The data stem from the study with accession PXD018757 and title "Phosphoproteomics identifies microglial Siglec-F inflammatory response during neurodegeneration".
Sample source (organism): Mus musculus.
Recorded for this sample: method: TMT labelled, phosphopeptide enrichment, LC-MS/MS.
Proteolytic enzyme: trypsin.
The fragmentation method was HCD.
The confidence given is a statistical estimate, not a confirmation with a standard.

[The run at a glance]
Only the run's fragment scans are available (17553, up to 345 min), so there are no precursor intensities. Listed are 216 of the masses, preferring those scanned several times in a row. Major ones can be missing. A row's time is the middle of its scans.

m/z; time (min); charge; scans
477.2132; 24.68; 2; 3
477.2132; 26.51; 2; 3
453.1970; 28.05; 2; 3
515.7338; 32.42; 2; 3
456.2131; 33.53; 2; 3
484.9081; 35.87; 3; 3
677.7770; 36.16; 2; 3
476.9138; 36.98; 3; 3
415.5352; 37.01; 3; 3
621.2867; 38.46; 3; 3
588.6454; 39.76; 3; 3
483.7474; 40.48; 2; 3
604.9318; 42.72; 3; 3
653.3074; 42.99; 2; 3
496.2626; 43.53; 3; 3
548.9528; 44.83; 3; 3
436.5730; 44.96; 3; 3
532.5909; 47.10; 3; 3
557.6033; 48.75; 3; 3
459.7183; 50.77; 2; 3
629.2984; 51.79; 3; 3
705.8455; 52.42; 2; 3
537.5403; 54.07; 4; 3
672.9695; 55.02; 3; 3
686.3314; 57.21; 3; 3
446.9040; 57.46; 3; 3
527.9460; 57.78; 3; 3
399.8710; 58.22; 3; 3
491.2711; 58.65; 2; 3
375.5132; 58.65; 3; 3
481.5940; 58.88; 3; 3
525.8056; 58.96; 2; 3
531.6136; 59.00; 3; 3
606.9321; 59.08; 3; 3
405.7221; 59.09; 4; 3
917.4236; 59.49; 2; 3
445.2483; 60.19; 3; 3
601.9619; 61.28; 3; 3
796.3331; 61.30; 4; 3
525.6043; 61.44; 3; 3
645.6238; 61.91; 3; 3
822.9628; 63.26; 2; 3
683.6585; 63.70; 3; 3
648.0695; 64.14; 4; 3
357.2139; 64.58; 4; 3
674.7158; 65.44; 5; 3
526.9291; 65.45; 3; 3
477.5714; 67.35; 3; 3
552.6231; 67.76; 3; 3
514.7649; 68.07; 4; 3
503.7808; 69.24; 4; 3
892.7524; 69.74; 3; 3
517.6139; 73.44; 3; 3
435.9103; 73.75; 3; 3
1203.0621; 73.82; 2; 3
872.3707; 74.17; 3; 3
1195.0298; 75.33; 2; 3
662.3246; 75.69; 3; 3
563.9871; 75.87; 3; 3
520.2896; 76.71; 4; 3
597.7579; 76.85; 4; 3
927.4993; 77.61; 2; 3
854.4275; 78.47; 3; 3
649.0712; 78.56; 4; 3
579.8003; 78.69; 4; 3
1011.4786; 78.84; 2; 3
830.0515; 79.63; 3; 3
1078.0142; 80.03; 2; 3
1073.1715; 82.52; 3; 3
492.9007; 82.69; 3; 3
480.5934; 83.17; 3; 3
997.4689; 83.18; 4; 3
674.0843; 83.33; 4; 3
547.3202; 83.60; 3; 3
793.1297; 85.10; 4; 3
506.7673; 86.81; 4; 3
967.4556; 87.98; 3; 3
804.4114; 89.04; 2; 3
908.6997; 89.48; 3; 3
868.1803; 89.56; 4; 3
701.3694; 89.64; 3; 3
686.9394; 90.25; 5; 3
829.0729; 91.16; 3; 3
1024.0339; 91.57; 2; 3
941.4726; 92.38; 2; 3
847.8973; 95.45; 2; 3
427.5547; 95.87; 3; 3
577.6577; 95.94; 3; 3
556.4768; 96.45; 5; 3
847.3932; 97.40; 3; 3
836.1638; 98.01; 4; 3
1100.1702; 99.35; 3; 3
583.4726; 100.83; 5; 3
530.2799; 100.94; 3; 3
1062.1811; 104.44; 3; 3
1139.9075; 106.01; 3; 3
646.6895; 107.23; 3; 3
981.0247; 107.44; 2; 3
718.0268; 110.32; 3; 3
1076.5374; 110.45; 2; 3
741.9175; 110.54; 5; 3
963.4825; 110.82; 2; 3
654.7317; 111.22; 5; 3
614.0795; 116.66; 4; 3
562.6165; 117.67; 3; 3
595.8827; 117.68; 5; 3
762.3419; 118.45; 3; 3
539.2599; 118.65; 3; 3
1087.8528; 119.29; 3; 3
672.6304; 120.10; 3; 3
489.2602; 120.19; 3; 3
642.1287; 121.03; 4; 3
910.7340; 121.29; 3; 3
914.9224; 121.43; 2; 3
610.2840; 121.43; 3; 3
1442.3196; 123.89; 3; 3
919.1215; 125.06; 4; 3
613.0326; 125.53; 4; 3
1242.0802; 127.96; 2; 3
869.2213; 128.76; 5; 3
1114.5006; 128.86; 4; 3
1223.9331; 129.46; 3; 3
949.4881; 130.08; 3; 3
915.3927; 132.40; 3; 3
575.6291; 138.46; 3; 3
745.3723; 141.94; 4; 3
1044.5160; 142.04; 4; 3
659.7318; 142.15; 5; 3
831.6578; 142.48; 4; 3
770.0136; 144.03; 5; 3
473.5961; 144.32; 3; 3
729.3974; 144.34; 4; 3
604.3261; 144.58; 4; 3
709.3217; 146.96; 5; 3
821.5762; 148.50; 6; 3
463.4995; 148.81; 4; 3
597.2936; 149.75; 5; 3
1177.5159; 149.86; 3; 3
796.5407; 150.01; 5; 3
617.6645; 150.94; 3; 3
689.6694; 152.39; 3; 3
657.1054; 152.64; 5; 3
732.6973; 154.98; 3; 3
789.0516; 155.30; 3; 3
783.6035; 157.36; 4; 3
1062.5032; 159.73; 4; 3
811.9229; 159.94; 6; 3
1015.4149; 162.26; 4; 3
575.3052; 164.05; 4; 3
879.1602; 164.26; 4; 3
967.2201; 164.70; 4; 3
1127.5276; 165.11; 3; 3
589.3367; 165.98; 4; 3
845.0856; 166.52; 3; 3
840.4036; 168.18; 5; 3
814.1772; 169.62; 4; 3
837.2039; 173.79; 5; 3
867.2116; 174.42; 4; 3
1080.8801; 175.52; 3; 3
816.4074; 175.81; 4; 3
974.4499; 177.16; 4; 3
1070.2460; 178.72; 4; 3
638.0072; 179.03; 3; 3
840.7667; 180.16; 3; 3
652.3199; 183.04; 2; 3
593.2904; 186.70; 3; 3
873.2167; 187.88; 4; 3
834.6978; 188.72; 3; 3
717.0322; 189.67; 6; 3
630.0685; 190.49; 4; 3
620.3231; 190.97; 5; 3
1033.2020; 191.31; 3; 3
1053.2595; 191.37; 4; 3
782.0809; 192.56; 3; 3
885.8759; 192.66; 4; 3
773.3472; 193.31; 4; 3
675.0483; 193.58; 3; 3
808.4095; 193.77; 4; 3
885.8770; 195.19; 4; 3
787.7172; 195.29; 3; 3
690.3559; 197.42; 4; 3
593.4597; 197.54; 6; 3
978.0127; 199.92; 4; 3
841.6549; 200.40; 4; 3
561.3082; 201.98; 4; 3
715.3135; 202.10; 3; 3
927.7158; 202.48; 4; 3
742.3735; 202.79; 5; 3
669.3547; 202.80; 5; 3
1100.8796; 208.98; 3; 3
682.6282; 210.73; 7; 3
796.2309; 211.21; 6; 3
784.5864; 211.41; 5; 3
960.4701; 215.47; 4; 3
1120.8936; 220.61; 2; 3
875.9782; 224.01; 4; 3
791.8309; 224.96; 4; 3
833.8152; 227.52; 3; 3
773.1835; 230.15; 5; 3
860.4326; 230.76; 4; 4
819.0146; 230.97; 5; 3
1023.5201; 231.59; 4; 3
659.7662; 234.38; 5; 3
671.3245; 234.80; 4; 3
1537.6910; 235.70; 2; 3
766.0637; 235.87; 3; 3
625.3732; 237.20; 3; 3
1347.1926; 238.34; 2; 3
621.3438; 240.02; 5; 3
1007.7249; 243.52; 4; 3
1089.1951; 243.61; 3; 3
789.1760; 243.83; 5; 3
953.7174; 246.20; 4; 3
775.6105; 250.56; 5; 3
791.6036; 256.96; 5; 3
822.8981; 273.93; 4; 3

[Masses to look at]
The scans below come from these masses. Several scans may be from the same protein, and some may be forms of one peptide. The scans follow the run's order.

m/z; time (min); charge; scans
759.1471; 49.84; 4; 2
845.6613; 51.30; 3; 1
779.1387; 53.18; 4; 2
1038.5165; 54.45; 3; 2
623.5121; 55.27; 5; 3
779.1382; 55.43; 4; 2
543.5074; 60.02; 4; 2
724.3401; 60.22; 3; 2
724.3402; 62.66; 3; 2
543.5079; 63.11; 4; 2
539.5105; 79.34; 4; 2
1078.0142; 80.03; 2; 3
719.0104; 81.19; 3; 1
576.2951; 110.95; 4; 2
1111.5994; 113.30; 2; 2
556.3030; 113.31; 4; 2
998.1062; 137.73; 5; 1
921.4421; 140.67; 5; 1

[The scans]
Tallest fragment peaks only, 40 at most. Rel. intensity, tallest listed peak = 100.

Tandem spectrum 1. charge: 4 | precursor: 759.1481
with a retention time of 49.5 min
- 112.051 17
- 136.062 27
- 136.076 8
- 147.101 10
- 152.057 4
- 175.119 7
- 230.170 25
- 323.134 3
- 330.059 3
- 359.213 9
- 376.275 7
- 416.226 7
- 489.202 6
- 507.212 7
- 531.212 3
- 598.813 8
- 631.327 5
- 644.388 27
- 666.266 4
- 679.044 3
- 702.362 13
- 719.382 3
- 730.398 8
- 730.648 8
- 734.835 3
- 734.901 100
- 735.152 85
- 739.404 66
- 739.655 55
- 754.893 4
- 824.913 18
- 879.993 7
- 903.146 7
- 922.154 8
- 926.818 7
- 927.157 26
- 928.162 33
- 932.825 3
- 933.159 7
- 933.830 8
Proposed peptide: [+229.1629]-ENSAAPSPGRPQSAS[+79.9663]PAK[+229.1629]EEQK[+229.1629]
Assignment confidence: more likely than not
What each peak is:
whole tag	230.17
b1	359.21
y1	376.28
b10^2+	598.81
b4	631.33
y7^2+	644.39
b5	702.36
y8-NH3^2+	719.38
b13^2+	754.89
b15-H3PO4^2+	824.91

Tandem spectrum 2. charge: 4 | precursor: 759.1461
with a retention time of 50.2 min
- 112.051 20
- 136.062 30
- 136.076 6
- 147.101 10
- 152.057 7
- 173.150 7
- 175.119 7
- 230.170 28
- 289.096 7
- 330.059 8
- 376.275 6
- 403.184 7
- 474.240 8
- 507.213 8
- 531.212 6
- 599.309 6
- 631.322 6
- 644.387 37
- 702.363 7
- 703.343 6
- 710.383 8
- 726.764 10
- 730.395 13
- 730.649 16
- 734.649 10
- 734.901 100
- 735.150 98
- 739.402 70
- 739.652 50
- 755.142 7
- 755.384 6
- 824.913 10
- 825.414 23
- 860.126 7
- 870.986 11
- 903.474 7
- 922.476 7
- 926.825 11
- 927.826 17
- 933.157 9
Proposed peptide: [+229.1629]-ENSAAPS[+79.9663]PGRPQSASPAK[+229.1629]EEQK[+229.1629]
Assignment confidence: less likely
Alternatives: [+229.1629]-ENSAAPSPGRPQSAS[+79.9663]PAK[+229.1629]EEQK[+229.1629], less likely
What each peak is (top candidate):
whole tag	230.17
y1	376.28
b4	631.32
y7^2+	644.39
b5	702.36
precursor-H3PO4^4+	734.65
b15-H3PO4^2+	824.91
y12-NH3^2+	870.99

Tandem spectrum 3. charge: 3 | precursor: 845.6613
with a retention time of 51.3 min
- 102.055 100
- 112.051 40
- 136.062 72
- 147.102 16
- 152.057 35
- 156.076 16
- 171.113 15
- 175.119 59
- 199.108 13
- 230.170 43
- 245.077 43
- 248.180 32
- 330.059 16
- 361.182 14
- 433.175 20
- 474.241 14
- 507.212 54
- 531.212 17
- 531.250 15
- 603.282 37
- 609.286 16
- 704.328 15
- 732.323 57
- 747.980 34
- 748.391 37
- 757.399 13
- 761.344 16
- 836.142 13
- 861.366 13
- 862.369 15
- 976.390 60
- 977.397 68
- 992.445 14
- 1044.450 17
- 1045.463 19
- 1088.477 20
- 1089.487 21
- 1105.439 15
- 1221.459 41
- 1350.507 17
Proposed peptide: [+229.1629]-EDEEEDEDEPTETETS[+79.9663]GER
Assignment confidence: about even
Alternatives: [+229.1629]-EDEEEDEDEPTETET[+79.9663]SGER, less likely
What each peak is (top candidate):
E immonium	102.06
y1	175.12
whole tag	230.17
y3	361.18
b2	474.24
y5-H3PO4	531.25
b3	603.28
a4	704.33
b4	732.32
y7-H3PO4	761.34
b5	861.37
b6	976.39
b6 13C	977.40
y10-H3PO4	1088.48
y10-H3PO4 13C	1089.49
b7	1105.44

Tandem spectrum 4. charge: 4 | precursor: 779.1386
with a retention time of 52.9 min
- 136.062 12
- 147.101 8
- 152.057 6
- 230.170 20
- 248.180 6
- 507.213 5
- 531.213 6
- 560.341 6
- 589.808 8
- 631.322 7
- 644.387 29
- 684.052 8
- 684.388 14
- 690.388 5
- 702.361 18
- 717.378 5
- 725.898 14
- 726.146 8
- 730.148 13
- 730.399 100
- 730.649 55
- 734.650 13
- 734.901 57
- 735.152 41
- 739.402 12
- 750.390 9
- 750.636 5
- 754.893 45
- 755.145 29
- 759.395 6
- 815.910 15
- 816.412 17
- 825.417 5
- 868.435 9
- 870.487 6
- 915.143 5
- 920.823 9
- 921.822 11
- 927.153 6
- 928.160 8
Proposed peptide: [+229.1629]-ENSAAPS[+79.9663]PGRPQSAS[+79.9663]PAK[+229.1629]EEQK[+229.1629]
Assignment confidence: more likely than not
Alternatives: [+229.1629]-ENSAAPS[+79.9663]PGRPQS[+79.9663]ASPAK[+229.1629]EEQK[+229.1629], less likely
What each peak is (top candidate):
whole tag	230.17
y5^2+	560.34
b10-H3PO4^2+	589.81
b4	631.32
y7^2+	644.39
b5	702.36
y9-NH3^2+	754.89
b7-H3PO4	868.44
y12-H3PO4^2+	870.49

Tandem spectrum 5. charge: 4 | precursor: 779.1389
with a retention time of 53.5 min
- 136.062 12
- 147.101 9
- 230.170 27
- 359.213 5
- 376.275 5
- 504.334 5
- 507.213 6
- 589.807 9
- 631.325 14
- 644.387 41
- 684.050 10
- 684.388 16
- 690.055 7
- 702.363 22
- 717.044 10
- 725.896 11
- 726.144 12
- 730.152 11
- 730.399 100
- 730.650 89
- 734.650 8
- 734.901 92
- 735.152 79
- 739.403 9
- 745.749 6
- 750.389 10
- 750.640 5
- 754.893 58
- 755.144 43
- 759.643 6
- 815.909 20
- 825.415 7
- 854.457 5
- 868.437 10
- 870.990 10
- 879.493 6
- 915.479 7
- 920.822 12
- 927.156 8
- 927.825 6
Proposed peptide: [+229.1629]-ENSAAPS[+79.9663]PGRPQSAS[+79.9663]PAK[+229.1629]EEQK[+229.1629]
Assignment confidence: more likely than not
Alternatives: [+229.1629]-ENSAAPS[+79.9663]PGRPQS[+79.9663]ASPAK[+229.1629]EEQK[+229.1629], less likely
What each peak is (top candidate):
whole tag	230.17
b1	359.21
y1	376.28
y2	504.33
b10-H3PO4^2+	589.81
b4	631.33
y7^2+	644.39
b5	702.36
y9-NH3^2+	754.89
b7-H3PO4	868.44

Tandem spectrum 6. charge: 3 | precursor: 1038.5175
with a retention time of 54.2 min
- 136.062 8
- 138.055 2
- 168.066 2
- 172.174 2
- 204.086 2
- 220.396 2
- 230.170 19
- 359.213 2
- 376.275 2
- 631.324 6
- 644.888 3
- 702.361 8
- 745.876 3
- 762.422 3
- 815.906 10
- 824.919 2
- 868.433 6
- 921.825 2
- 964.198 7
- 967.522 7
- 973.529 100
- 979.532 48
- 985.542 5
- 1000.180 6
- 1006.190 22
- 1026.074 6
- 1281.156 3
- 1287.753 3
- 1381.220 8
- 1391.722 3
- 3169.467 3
Proposed peptide: [+229.1629]-ENSAAPS[+79.9663]PGRPQSAS[+79.9663]PAK[+229.1629]EEQK[+229.1629]
Assignment confidence: more likely than not
Alternatives: [+229.1629]-ENSAAPSPGRPQS[+79.9663]AS[+79.9663]PAK[+229.1629]EEQK[+229.1629], less likely
What each peak is (top candidate):
whole tag	230.17
b1	359.21
y1	376.28
b4	631.32
b5	702.36
b13-H3PO4^2+	745.88
y4	762.42
b7-H3PO4	868.43
y7	1287.75

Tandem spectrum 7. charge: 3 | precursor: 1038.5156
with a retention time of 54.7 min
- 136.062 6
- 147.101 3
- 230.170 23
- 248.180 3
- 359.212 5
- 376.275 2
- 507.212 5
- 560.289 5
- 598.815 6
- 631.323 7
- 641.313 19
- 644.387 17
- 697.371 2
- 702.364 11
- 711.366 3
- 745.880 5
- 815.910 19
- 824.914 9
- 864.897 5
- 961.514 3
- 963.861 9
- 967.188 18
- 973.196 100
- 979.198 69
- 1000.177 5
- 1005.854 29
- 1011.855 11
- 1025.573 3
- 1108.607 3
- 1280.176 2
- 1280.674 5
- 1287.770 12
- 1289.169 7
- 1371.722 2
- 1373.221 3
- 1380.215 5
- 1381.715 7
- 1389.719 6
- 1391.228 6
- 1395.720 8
Proposed peptide: [+229.1629]-ENSAAPSPGRPQS[+79.9663]AS[+79.9663]PAK[+229.1629]EEQK[+229.1629]
Assignment confidence: about even
Alternatives: [+229.1629]-ENSAAPS[+79.9663]PGRPQSAS[+79.9663]PAK[+229.1629]EEQK[+229.1629], less likely
What each peak is (top candidate):
whole tag	230.17
b1	359.21
y1	376.28
b3	560.29
b10^2+	598.82
b4	631.32
y7^2+	644.39
b5	702.36
b12^2+	711.37
b13-H3PO4^2+	745.88
b15-H3PO4^2+	864.90
precursor-H3PO4^3+	1005.85
y7	1287.77

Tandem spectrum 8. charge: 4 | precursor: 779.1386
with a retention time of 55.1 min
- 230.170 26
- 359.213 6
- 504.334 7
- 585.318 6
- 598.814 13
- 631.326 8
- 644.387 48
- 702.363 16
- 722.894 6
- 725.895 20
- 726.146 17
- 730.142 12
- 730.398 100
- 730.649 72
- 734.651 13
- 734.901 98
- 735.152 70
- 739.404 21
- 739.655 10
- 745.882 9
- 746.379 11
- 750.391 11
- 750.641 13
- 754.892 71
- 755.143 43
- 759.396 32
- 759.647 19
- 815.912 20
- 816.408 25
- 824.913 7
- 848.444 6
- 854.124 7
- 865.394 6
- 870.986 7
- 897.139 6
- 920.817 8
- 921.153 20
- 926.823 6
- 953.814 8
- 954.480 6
Proposed peptide: [+229.1629]-ENSAAPSPGRPQS[+79.9663]AS[+79.9663]PAK[+229.1629]EEQK[+229.1629]
Assignment confidence: about even
Alternatives: [+229.1629]-ENSAAPS[+79.9663]PGRPQSAS[+79.9663]PAK[+229.1629]EEQK[+229.1629], about even
What each peak is (top candidate):
whole tag	230.17
b1	359.21
y2	504.33
b10^2+	598.81
b4	631.33
y7^2+	644.39
b5	702.36
b13-H3PO4^2+	745.88
b13-H3PO4^2+ 13C	746.38
y9-NH3^2+	754.89

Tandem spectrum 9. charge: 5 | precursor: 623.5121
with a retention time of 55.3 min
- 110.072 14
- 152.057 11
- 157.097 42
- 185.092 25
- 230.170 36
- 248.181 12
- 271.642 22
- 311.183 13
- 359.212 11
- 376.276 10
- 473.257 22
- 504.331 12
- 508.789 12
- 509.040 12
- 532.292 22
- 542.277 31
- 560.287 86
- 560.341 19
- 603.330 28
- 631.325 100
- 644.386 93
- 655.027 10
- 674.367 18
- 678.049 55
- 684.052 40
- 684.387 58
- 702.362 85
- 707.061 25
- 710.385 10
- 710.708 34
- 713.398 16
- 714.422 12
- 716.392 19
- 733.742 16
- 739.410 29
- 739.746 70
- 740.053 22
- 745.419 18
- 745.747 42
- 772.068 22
Proposed peptide: [+229.1629]-ENSAAPS[+79.9663]PGRPQSAS[+79.9663]PAK[+229.1629]EEQK[+229.1629]
Assignment confidence: more likely than not
Alternatives: [+229.1629]-ENSAAPS[+79.9663]PGRPQS[+79.9663]ASPAK[+229.1629]EEQK[+229.1629], less likely; [+229.1629]-ENSAAPSPGRPQS[+79.9663]AS[+79.9663]PAK[+229.1629]EEQK[+229.1629], less likely
What each peak is (top candidate):
whole tag	230.17
int(PGR)	311.18
b1	359.21
y1	376.28
b2	473.26
y2	504.33
a3	532.29
b3-H2O	542.28
b3	560.29
y5^2+	560.34
a4	603.33
b4	631.33
y7^2+	644.39
a5	674.37
b5	702.36
y9-H3PO4^2+	714.42

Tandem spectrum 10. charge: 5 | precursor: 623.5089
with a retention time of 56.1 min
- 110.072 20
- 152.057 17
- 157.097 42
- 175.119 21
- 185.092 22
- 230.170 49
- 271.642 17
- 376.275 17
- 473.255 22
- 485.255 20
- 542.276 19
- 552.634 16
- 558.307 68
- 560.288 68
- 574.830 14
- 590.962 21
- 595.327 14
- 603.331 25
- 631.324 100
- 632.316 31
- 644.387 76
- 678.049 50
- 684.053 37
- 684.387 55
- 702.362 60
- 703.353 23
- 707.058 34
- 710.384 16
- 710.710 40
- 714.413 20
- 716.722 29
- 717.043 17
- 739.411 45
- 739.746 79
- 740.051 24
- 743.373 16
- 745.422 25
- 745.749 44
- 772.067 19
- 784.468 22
Proposed peptide: [+229.1629]-ENSAAPS[+79.9663]PGRPQSAS[+79.9663]PAK[+229.1629]EEQK[+229.1629]
Assignment confidence: more likely than not
Alternatives: [+229.1629]-ENSAAPSPGRPQS[+79.9663]AS[+79.9663]PAK[+229.1629]EEQK[+229.1629], less likely; [+229.1629]-ENSAAPS[+79.9663]PGRPQS[+79.9663]ASPAK[+229.1629]EEQK[+229.1629], less likely
What each peak is (top candidate):
whole tag	230.17
y1	376.28
b2	473.26
b3-H2O	542.28
b3	560.29
a4	603.33
b4	631.32
y7^2+	644.39
b5	702.36
y9-H3PO4^2+	714.41

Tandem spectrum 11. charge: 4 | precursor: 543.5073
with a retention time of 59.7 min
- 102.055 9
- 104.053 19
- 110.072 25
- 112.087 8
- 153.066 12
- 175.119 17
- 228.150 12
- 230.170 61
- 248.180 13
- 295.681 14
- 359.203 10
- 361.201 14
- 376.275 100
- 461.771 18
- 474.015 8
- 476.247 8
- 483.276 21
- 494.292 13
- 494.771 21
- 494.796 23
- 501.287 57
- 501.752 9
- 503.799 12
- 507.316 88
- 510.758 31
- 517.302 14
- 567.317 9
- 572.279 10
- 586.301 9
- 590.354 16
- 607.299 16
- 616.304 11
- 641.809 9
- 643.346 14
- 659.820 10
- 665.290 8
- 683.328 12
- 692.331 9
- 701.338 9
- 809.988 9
Proposed peptide: [+229.1629]-TST[+79.9663]PVRS[+79.9663]PGGSTM[+15.9949]MK[+229.1629]
Assignment confidence: about even
Alternatives: [+229.1629]-TS[+79.9663]TPVRS[+79.9663]PGGSTM[+15.9949]MK[+229.1629], less likely; [+229.1629]-T[+79.9663]STPVRS[+79.9663]PGGSTM[+15.9949]MK[+229.1629], less likely
What each peak is (top candidate):
M immonium	104.05
R-NH3 immonium	112.09
whole tag	230.17
y1	376.28
b6^2+	476.25
b3-H3PO4	501.29
y2	507.32
b7-H3PO4^2+	510.76
y3-CH4SO	590.35
b10-H3PO4^2+	616.30
b11-H3PO4^2+	659.82
b10^2+	665.29

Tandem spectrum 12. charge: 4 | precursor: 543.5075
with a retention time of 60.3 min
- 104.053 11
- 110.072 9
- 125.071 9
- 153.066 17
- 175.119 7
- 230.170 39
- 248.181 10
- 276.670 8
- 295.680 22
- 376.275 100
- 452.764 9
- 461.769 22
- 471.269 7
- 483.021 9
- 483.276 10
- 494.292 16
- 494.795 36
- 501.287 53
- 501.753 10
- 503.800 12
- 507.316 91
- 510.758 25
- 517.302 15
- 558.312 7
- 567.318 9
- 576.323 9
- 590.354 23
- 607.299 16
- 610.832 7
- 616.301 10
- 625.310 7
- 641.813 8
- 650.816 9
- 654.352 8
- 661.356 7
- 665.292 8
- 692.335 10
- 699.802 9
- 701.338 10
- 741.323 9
Proposed peptide: [+229.1629]-TST[+79.9663]PVRS[+79.9663]PGGSTM[+15.9949]MK[+229.1629]
Assignment confidence: about even
Alternatives: [+229.1629]-TS[+79.9663]TPVRS[+79.9663]PGGSTM[+15.9949]MK[+229.1629], less likely; [+229.1629]-T[+79.9663]STPVRS[+79.9663]PGGSTM[+15.9949]MK[+229.1629], less likely
What each peak is (top candidate):
M immonium	104.05
whole tag	230.17
y1	376.28
b3-H3PO4	501.29
y2	507.32
b7-H3PO4^2+	510.76
y3-CH4SO	590.35
b10-H3PO4^2+	616.30
y3	654.35
b10^2+	665.29
b11-H2O^2+	699.80

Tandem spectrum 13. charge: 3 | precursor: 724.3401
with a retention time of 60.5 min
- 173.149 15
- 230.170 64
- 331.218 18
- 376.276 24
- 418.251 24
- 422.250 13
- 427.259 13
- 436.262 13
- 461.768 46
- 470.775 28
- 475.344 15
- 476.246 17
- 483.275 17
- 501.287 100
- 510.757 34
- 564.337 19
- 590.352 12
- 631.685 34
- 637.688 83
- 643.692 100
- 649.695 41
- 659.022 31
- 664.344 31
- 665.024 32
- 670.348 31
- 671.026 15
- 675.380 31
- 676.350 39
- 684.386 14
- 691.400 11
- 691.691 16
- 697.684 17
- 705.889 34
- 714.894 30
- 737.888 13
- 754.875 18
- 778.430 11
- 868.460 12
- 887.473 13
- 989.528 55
Proposed peptide: [+229.1629]-TST[+79.9663]PVRS[+79.9663]PGGSTM[+15.9949]MK[+229.1629]
Assignment confidence: about even
Alternatives: [+229.1629]-TST[+79.9663]PVRSPGGS[+79.9663]TM[+15.9949]MK[+229.1629], less likely; [+229.1629]-TST[+79.9663]PVRSPGGST[+79.9663]M[+15.9949]MK[+229.1629], less likely
What each peak is (top candidate):
whole tag	230.17
b1	331.22
y1	376.28
b2	418.25
b6-H3PO4^2+	427.26
b6^2+	476.25
b3-H3PO4	501.29
b7-H3PO4^2+	510.76
y3-CH4SO	590.35
y4-CH4SO	691.40
precursor-H3PO4^3+	691.69
y12-H3PO4^2+	737.89
y5-CH4SO	778.43
y8-CH4SO	989.53

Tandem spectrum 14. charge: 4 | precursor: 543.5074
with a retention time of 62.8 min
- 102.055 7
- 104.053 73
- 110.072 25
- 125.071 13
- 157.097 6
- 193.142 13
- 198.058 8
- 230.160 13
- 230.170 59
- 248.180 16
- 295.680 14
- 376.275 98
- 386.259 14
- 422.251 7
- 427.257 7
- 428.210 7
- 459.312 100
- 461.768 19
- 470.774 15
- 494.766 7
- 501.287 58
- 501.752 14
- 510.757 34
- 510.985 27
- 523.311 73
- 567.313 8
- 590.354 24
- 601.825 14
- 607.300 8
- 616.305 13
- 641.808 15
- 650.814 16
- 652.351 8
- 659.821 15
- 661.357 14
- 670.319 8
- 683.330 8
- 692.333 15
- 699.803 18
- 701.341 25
Proposed peptide: [+229.1629]-TST[+79.9663]PVRS[+79.9663]PGGSTMM[+15.9949]K[+229.1629]
Assignment confidence: about even
Alternatives: [+229.1629]-TS[+79.9663]TPVRS[+79.9663]PGGSTMM[+15.9949]K[+229.1629], less likely; [+229.1629]-T[+79.9663]STPVRS[+79.9663]PGGSTMM[+15.9949]K[+229.1629], less likely
What each peak is (top candidate):
M immonium	104.05
whole tag	230.17
y1	376.28
b6-H3PO4^2+	427.26
y2-CH4SO	459.31
b3-H3PO4	501.29
b7-H3PO4^2+	510.76
y2	523.31
y3-CH4SO	590.35
b10-H3PO4^2+	616.31
b11-H3PO4^2+	659.82
b11-H2O^2+	699.80

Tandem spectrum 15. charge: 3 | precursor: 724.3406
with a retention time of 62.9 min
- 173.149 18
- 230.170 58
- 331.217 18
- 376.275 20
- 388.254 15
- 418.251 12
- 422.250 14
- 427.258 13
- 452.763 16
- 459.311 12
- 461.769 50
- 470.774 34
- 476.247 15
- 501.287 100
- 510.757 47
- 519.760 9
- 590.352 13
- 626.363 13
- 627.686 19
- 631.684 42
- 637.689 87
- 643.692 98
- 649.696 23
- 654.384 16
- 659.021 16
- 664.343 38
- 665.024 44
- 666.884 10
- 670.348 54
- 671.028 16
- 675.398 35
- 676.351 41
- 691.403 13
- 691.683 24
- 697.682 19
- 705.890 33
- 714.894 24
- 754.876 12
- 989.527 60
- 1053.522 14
Proposed peptide: [+229.1629]-TST[+79.9663]PVRS[+79.9663]PGGSTMM[+15.9949]K[+229.1629]
Assignment confidence: more likely than not
Alternatives: [+229.1629]-TST[+79.9663]PVRSPGGST[+79.9663]MM[+15.9949]K[+229.1629], less likely; [+229.1629]-TST[+79.9663]PVRSPGGS[+79.9663]TMM[+15.9949]K[+229.1629], less likely; [+229.1629]-TST[+79.9663]PVRSPGGS[+79.9663]TM[+15.9949]MK[+229.1629], less likely
What each peak is (top candidate):
whole tag	230.17
b1	331.22
y1	376.28
b2	418.25
b6-H3PO4^2+	427.26
y2-CH4SO	459.31
b6^2+	476.25
b3-H3PO4	501.29
b7-H3PO4^2+	510.76
y3-CH4SO	590.35
y4-CH4SO	691.40
precursor-H3PO4^3+	691.68
y8-CH4SO	989.53
y8	1053.52

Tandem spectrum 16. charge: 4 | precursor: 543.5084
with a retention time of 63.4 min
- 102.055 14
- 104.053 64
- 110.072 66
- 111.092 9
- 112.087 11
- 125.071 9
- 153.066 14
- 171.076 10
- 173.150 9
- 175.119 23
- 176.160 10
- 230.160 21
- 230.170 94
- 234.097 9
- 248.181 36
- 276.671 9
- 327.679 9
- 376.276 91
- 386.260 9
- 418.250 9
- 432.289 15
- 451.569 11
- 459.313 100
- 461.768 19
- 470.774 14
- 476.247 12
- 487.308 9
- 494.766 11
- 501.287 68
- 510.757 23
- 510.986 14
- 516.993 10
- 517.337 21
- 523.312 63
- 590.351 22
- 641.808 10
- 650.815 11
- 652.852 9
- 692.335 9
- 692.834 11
Proposed peptide: [+229.1629]-TST[+79.9663]PVRS[+79.9663]PGGSTMM[+15.9949]K[+229.1629]
Assignment confidence: more likely than not
Alternatives: [+229.1629]-TST[+79.9663]PVRSPGGS[+79.9663]TMM[+15.9949]K[+229.1629], less likely; [+229.1629]-TST[+79.9663]PVRSPGGST[+79.9663]MM[+15.9949]K[+229.1629], less likely
What each peak is (top candidate):
M immonium	104.05
R-NH3 immonium	112.09
whole tag	230.17
y3^2+	327.68
y1	376.28
b2	418.25
y2-CH4SO	459.31
b6^2+	476.25
b3-H3PO4	501.29
b7-H3PO4^2+	510.76
y2	523.31
y3-CH4SO	590.35

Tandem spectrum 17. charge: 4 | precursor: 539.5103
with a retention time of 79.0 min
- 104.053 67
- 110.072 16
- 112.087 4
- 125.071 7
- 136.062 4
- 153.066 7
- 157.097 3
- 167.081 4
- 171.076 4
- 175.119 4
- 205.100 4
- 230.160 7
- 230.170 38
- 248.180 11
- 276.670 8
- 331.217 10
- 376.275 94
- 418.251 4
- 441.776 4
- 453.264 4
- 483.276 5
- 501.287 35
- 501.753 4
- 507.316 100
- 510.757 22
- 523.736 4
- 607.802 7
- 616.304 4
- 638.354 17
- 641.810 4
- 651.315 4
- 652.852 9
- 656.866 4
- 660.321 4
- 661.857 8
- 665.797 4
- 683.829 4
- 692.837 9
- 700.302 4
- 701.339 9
Proposed peptide: [+229.1629]-TST[+79.9663]PVRS[+79.9663]PGGSTMMK[+229.1629]
Assignment confidence: highly likely
What each peak is:
M immonium	104.05
R-NH3 immonium	112.09
whole tag	230.17
b1	331.22
y1	376.28
b2	418.25
b3-H3PO4	501.29
y2	507.32
b7-H3PO4^2+	510.76
b10-H3PO4^2+	616.30
y3	638.35
b11-NH3^2+	700.30

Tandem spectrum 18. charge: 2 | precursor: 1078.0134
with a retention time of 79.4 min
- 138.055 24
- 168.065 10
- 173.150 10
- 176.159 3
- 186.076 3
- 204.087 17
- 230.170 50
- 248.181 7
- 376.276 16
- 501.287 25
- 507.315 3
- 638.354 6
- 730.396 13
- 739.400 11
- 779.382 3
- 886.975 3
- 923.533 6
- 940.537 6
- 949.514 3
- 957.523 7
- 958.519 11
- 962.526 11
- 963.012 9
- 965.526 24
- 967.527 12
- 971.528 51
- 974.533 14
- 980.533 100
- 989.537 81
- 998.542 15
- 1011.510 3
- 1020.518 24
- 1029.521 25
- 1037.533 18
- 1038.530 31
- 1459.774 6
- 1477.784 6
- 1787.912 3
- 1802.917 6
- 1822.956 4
Proposed peptide: [+229.1629]-TST[+79.9663]PVRS[+79.9663]PGGSTMMK[+229.1629]
Assignment confidence: about even
Alternatives: [+229.1629]-TS[+79.9663]TPVRS[+79.9663]PGGSTMMK[+229.1629], less likely; [+229.1629]-T[+79.9663]STPVRS[+79.9663]PGGSTMMK[+229.1629], less likely; [+229.1629]-TST[+79.9663]PVRSPGGS[+79.9663]TMMK[+229.1629], less likely
What each peak is (top candidate):
whole tag	230.17
y1	376.28
b3-H3PO4	501.29
y2	507.32
y3	638.35
y4	739.40
b7-H3PO4	1020.52
y8	1037.53

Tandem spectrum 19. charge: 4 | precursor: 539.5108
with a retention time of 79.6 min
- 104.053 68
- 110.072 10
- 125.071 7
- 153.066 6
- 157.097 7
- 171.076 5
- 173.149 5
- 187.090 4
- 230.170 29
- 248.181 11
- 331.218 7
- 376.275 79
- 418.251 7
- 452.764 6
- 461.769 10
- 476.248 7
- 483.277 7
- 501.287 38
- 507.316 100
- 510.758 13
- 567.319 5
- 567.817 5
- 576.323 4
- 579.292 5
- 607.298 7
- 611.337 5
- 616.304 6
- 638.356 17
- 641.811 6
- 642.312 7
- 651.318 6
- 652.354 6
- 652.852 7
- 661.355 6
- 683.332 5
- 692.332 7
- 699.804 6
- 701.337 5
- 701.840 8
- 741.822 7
Same precursor as scan 17. The peaks in common include scan 17's b1, b2, y1, y2 and y3.
Proposed peptide: [+229.1629]-TST[+79.9663]PVRS[+79.9663]PGGSTMMK[+229.1629]
Assignment confidence: highly likely
What each peak is:
M immonium	104.05
whole tag	230.17
b1	331.22
y1	376.28
b2	418.25
b6^2+	476.25
b3-H3PO4	501.29
y2	507.32
b7-H3PO4^2+	510.76
b10-H3PO4^2+	616.30
y3	638.36
b11-H2O^2+	699.80

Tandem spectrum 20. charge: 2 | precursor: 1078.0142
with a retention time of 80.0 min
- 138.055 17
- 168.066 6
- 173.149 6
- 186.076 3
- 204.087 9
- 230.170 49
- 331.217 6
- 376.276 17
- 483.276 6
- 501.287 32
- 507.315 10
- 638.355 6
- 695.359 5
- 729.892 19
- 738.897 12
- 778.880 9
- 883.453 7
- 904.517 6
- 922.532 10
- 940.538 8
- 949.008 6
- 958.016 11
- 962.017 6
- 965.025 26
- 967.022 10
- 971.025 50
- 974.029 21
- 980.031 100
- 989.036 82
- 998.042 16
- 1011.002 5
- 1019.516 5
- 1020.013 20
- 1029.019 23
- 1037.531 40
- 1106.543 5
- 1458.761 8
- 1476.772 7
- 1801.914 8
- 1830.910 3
The same neutral mass as scan 19, in a different charge state and at about the same time. Shared peaks include scan 19's b1, y1, y2 and y3.
Proposed peptide: [+229.1629]-TST[+79.9663]PVRS[+79.9663]PGGSTMMK[+229.1629]
Assignment confidence: highly likely
Alternatives: [+229.1629]-TS[+79.9663]TPVRS[+79.9663]PGGSTMMK[+229.1629], less likely
What each peak is (top candidate):
whole tag	230.17
b1	331.22
y1	376.28
b3-H3PO4	501.29
y2	507.32
y3	638.36
y12-H3PO4^2+	729.89
y12^2+	778.88
y6	883.45
y8-H2O	1019.52
precursor-H3PO4^2+	1029.02
y8	1037.53
y9-H3PO4	1106.54
y12-H3PO4	1458.76

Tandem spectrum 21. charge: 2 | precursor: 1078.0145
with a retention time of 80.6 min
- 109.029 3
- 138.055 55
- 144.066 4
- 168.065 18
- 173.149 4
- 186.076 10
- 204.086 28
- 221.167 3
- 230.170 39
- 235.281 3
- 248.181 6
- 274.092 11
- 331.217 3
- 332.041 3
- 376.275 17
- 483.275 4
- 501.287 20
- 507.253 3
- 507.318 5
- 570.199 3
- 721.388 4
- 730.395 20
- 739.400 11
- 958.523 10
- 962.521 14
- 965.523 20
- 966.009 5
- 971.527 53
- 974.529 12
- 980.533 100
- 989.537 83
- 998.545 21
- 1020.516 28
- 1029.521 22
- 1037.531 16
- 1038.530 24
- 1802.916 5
The same neutral mass as scan 19, in a different charge state. Shared peaks include that scan's b1, y1 and y2.
Proposed peptide: [+229.1629]-TST[+79.9663]PVRS[+79.9663]PGGSTMMK[+229.1629]
Assignment confidence: about even
Alternatives: [+229.1629]-TS[+79.9663]TPVRS[+79.9663]PGGSTMMK[+229.1629], less likely
What each peak is (top candidate):
whole tag	230.17
b1	331.22
y1	376.28
b3-H3PO4	501.29
y2	507.32
y4-H2O	721.39
y4	739.40
b7-H3PO4	1020.52
y8	1037.53

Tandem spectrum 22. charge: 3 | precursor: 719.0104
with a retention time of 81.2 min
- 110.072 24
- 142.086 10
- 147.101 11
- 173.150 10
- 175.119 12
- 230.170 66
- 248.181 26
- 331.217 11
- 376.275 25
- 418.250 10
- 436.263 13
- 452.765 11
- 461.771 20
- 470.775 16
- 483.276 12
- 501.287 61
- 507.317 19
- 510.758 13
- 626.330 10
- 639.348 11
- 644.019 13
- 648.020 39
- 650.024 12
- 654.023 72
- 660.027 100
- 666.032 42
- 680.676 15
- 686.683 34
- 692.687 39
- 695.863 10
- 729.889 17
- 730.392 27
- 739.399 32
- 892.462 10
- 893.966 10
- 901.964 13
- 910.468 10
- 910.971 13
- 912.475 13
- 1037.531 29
The same neutral mass as scan 17, at another charge, but 2 min later. The peaks in common include that scan's b1, b2, y1 and y2.
Proposed peptide: [+229.1629]-TST[+79.9663]PVRS[+79.9663]PGGSTMMK[+229.1629]
Assignment confidence: highly likely
What each peak is:
whole tag	230.17
b1	331.22
y1	376.28
b2	418.25
b3-H3PO4	501.29
y2	507.32
b7-H3PO4^2+	510.76
y12-H3PO4^2+	729.89
y12-H3PO4^2+ 13C	730.39
y4	739.40
y8	1037.53

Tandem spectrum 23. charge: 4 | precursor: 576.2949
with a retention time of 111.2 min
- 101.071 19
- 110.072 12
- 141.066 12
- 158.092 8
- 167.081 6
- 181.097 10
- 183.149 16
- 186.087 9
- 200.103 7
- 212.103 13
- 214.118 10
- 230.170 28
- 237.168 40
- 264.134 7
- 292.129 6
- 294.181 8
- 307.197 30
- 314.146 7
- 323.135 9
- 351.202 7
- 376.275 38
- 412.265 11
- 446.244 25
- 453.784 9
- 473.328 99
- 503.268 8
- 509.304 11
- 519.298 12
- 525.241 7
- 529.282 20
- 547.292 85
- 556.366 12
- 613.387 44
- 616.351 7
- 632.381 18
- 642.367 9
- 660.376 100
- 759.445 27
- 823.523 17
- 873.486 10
Proposed peptide: [+229.1629]-SETLVNAQQT[+79.9663]PLGT[+79.9663]PK[+229.1629]
Assignment confidence: almost certain
What each peak is:
Q immonium	101.07
int(NA-CO)	158.09
int(NA)	186.09
int(AQ)	200.10
int(VN)	214.12
whole tag	230.17
y2^2+	237.17
y4-H3PO4^2+	307.20
int(NAQ)	314.15
y1	376.28
y6-H3PO4^2+	412.27
b2	446.24
y2	473.33
a3	519.30
b3-H2O	529.28
b3	547.29
y3-H3PO4	556.37
y4-H3PO4	613.39
a4	632.38
b4-H2O	642.37
b4	660.38
b5	759.45
y6-H3PO4	823.52
b6	873.49

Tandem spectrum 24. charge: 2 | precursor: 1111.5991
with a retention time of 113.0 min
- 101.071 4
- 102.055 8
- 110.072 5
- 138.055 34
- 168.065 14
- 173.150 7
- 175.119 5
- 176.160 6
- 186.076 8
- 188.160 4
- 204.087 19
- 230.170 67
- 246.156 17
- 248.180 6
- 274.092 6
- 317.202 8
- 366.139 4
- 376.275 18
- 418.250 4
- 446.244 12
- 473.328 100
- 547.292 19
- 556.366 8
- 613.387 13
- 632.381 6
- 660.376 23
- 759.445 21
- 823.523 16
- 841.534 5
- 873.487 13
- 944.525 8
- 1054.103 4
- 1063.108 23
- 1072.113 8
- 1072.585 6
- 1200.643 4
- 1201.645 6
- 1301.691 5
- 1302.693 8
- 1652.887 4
Relative to scan 23, this peptide measures about 79.97 Da lighter. Shared peaks include that scan's b2, b3, b4, b5, b6, y1 and y2.
Proposed peptide: [+229.1629]-SETLVNAQQTPLGT[+79.9663]PK[+229.1629]
Assignment confidence: almost certain
What each peak is:
Q immonium	101.07
E immonium	102.06
whole tag	230.17
b1	317.20
y1	376.28
a2	418.25
b2	446.24
y2	473.33
b3	547.29
y3-H3PO4	556.37
y4-H3PO4	613.39
a4	632.38
b4	660.38
b5	759.45
y6-H3PO4	823.52
b6	873.49
b7	944.53
b8	1072.59
b9	1200.64
b10	1301.69
b10 13C	1302.69

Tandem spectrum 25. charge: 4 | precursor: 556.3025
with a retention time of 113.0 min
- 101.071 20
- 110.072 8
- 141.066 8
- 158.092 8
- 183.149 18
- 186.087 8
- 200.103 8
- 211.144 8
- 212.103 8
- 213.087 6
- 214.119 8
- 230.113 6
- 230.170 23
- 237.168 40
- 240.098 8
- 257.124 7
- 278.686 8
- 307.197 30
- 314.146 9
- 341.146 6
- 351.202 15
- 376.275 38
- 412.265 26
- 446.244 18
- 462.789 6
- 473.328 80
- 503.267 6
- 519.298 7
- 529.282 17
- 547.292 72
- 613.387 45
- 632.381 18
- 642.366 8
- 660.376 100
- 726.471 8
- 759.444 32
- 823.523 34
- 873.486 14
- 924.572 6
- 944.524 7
The same neutral mass as scan 24, in a different charge state and at about the same time. Recurring here: scan 24's b2, b3, b4, b5, b6, b7, y1 and y2.
Proposed peptide: [+229.1629]-SETLVNAQQTPLGT[+79.9663]PK[+229.1629]
Assignment confidence: almost certain
What each peak is:
Q immonium	101.07
int(NA-CO)	158.09
int(PL-CO)	183.15
int(NA)	186.09
int(AQ)	200.10
int(PL)	211.14
int(QT-H2O)	212.10
int(VN)	214.12
int(QT)	230.11
whole tag	230.17
y2^2+	237.17
int(QQ)	257.12
y3-H3PO4^2+	278.69
y4-H3PO4^2+	307.20
int(NAQ)	314.15
y1	376.28
y6-H3PO4^2+	412.27
b2	446.24
y7-H3PO4^2+	462.79
y2	473.33
y7-NH3^2+	503.27
a3	519.30
b3-H2O	529.28
b3	547.29
y4-H3PO4	613.39
a4	632.38
b4-H2O	642.37
b4	660.38
y5-H3PO4	726.47
b5	759.44
y6-H3PO4	823.52
b6	873.49
y7-H3PO4	924.57
b7	944.52

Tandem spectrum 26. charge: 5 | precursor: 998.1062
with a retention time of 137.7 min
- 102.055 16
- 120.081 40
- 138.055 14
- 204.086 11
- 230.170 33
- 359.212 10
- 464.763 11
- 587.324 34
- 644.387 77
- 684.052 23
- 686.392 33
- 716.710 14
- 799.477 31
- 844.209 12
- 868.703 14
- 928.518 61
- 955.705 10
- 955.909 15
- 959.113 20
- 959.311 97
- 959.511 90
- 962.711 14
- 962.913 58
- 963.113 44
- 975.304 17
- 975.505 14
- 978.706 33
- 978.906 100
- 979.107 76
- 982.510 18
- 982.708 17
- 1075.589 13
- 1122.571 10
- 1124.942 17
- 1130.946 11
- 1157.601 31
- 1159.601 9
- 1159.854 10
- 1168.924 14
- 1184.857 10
Proposed peptide: [+229.1629]-EIDVLEFGESAPAASK[+229.1629]ENSAAPS[+79.9663]PGRPQSAS[+79.9663]PAK[+229.1629]EEQK[+229.1629]
Assignment confidence: less likely
Alternatives: [+229.1629]-EIDVLEFGESAPAASK[+229.1629]ENSAAPSPGRPQS[+79.9663]AS[+79.9663]PAK[+229.1629]EEQK[+229.1629], less likely; [+229.1629]-EIDVLEFGESAPAASK[+229.1629]ENSAAPS[+79.9663]PGRPQS[+79.9663]ASPAK[+229.1629]EEQK[+229.1629], less likely
What each peak is (top candidate):
E immonium	102.06
F immonium	120.08
whole tag	230.17
b1	359.21
b3	587.32
y7^2+	644.39
b4	686.39
y15^3+	716.71
b5	799.48
b6	928.52
b7	1075.59

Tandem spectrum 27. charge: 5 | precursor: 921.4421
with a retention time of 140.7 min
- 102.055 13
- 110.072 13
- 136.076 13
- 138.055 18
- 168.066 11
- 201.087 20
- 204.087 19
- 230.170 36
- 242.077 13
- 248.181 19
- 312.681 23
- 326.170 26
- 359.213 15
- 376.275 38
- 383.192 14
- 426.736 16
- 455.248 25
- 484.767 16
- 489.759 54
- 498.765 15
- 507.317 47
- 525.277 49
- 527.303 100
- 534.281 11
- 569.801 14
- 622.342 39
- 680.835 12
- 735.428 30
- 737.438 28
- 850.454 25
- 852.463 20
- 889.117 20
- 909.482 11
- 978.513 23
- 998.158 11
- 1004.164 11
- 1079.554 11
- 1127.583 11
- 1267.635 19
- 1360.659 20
Proposed peptide: [+229.1629]-EPAPLN[+0.9840]GS[+79.9663]AAELPAT[+79.9663]K[+229.1629]EENQTGPTTTPSDTQDLDMK[+229.1629]
Assignment confidence: highly likely
What each peak is:
E immonium	102.06
int(AE)	201.09
whole tag	230.17
int(PLN[+0.9840])	326.17
b1	359.21
y1	376.28
int(PLN[+0.9840]G)	383.19
y6^2+	489.76
y2	507.32
b3	527.30
y3	622.34
y10-H2O^2+	680.84
y4	735.43
b5	737.44
y5	850.45
b6	852.46
b7	909.48
y6	978.51
y7	1079.55
y10-H2O	1360.66

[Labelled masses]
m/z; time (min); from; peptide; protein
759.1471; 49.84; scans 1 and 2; [+229.1629]-ENSAAPSPGRPQSAS[+79.9663]PAK[+229.1629]EEQK[+229.1629] (uncertain); Palm, if the peptide is right
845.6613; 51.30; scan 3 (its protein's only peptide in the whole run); [+229.1629]-EDEEEDEDEPTETETS[+79.9663]GER (site uncertain); Akt1s1 (rests on one peptide)
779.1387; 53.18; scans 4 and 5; [+229.1629]-ENSAAPS[+79.9663]PGRPQSAS[+79.9663]PAK[+229.1629]EEQK[+229.1629] (site uncertain); Palm
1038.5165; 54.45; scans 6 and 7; [+229.1629]-ENSAAPS[+79.9663]PGRPQSAS[+79.9663]PAK[+229.1629]EEQK[+229.1629] (site uncertain); Palm
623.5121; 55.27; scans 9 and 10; [+229.1629]-ENSAAPS[+79.9663]PGRPQSAS[+79.9663]PAK[+229.1629]EEQK[+229.1629] (site uncertain); Palm
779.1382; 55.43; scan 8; [+229.1629]-ENSAAPSPGRPQS[+79.9663]AS[+79.9663]PAK[+229.1629]EEQK[+229.1629] (site uncertain); Palm
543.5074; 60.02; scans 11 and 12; [+229.1629]-TST[+79.9663]PVRS[+79.9663]PGGSTM[+15.9949]MK[+229.1629] (site uncertain); Palm
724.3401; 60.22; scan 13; [+229.1629]-TST[+79.9663]PVRS[+79.9663]PGGSTM[+15.9949]MK[+229.1629] (site uncertain); Palm
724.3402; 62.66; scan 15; [+229.1629]-TST[+79.9663]PVRS[+79.9663]PGGSTMM[+15.9949]K[+229.1629] (site uncertain); Palm
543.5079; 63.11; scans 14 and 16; [+229.1629]-TST[+79.9663]PVRS[+79.9663]PGGSTMM[+15.9949]K[+229.1629] (site uncertain); Palm
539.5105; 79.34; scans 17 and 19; [+229.1629]-TST[+79.9663]PVRS[+79.9663]PGGSTMMK[+229.1629]; Palm
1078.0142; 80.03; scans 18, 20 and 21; [+229.1629]-TST[+79.9663]PVRS[+79.9663]PGGSTMMK[+229.1629] (site uncertain); Palm
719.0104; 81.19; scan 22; [+229.1629]-TST[+79.9663]PVRS[+79.9663]PGGSTMMK[+229.1629]; Palm
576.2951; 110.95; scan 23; [+229.1629]-SETLVNAQQT[+79.9663]PLGT[+79.9663]PK[+229.1629]; Palm
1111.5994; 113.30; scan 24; [+229.1629]-SETLVNAQQTPLGT[+79.9663]PK[+229.1629]; Palm
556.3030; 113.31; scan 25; [+229.1629]-SETLVNAQQTPLGT[+79.9663]PK[+229.1629]; Palm
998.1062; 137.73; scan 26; [+229.1629]-EIDVLEFGESAPAASK[+229.1629]ENSAAPS[+79.9663]PGRPQSAS[+79.9663]PAK[+229.1629]EEQK[+229.1629] (only a guess); Palm, if the peptide is right
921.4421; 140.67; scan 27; [+229.1629]-EPAPLN[+0.9840]GS[+79.9663]AAELPAT[+79.9663]K[+229.1629]EENQTGPTTTPSDTQDLDMK[+229.1629]; Palm

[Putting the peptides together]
- Scans 4, 5, 6, 7, 8, 9, 10, 11, 12, 13, 14, 15, 16, 17, 19, 20, 21, 22, 23, 24, 25 and 27: 4 peptides of Paralemmin-1 (Palm, Q9Z0P4). These scans cover residues 110-147, 151-165 and 338-373 of its 383 residues. Scans 1, 2, 18 and 26 may belong here too.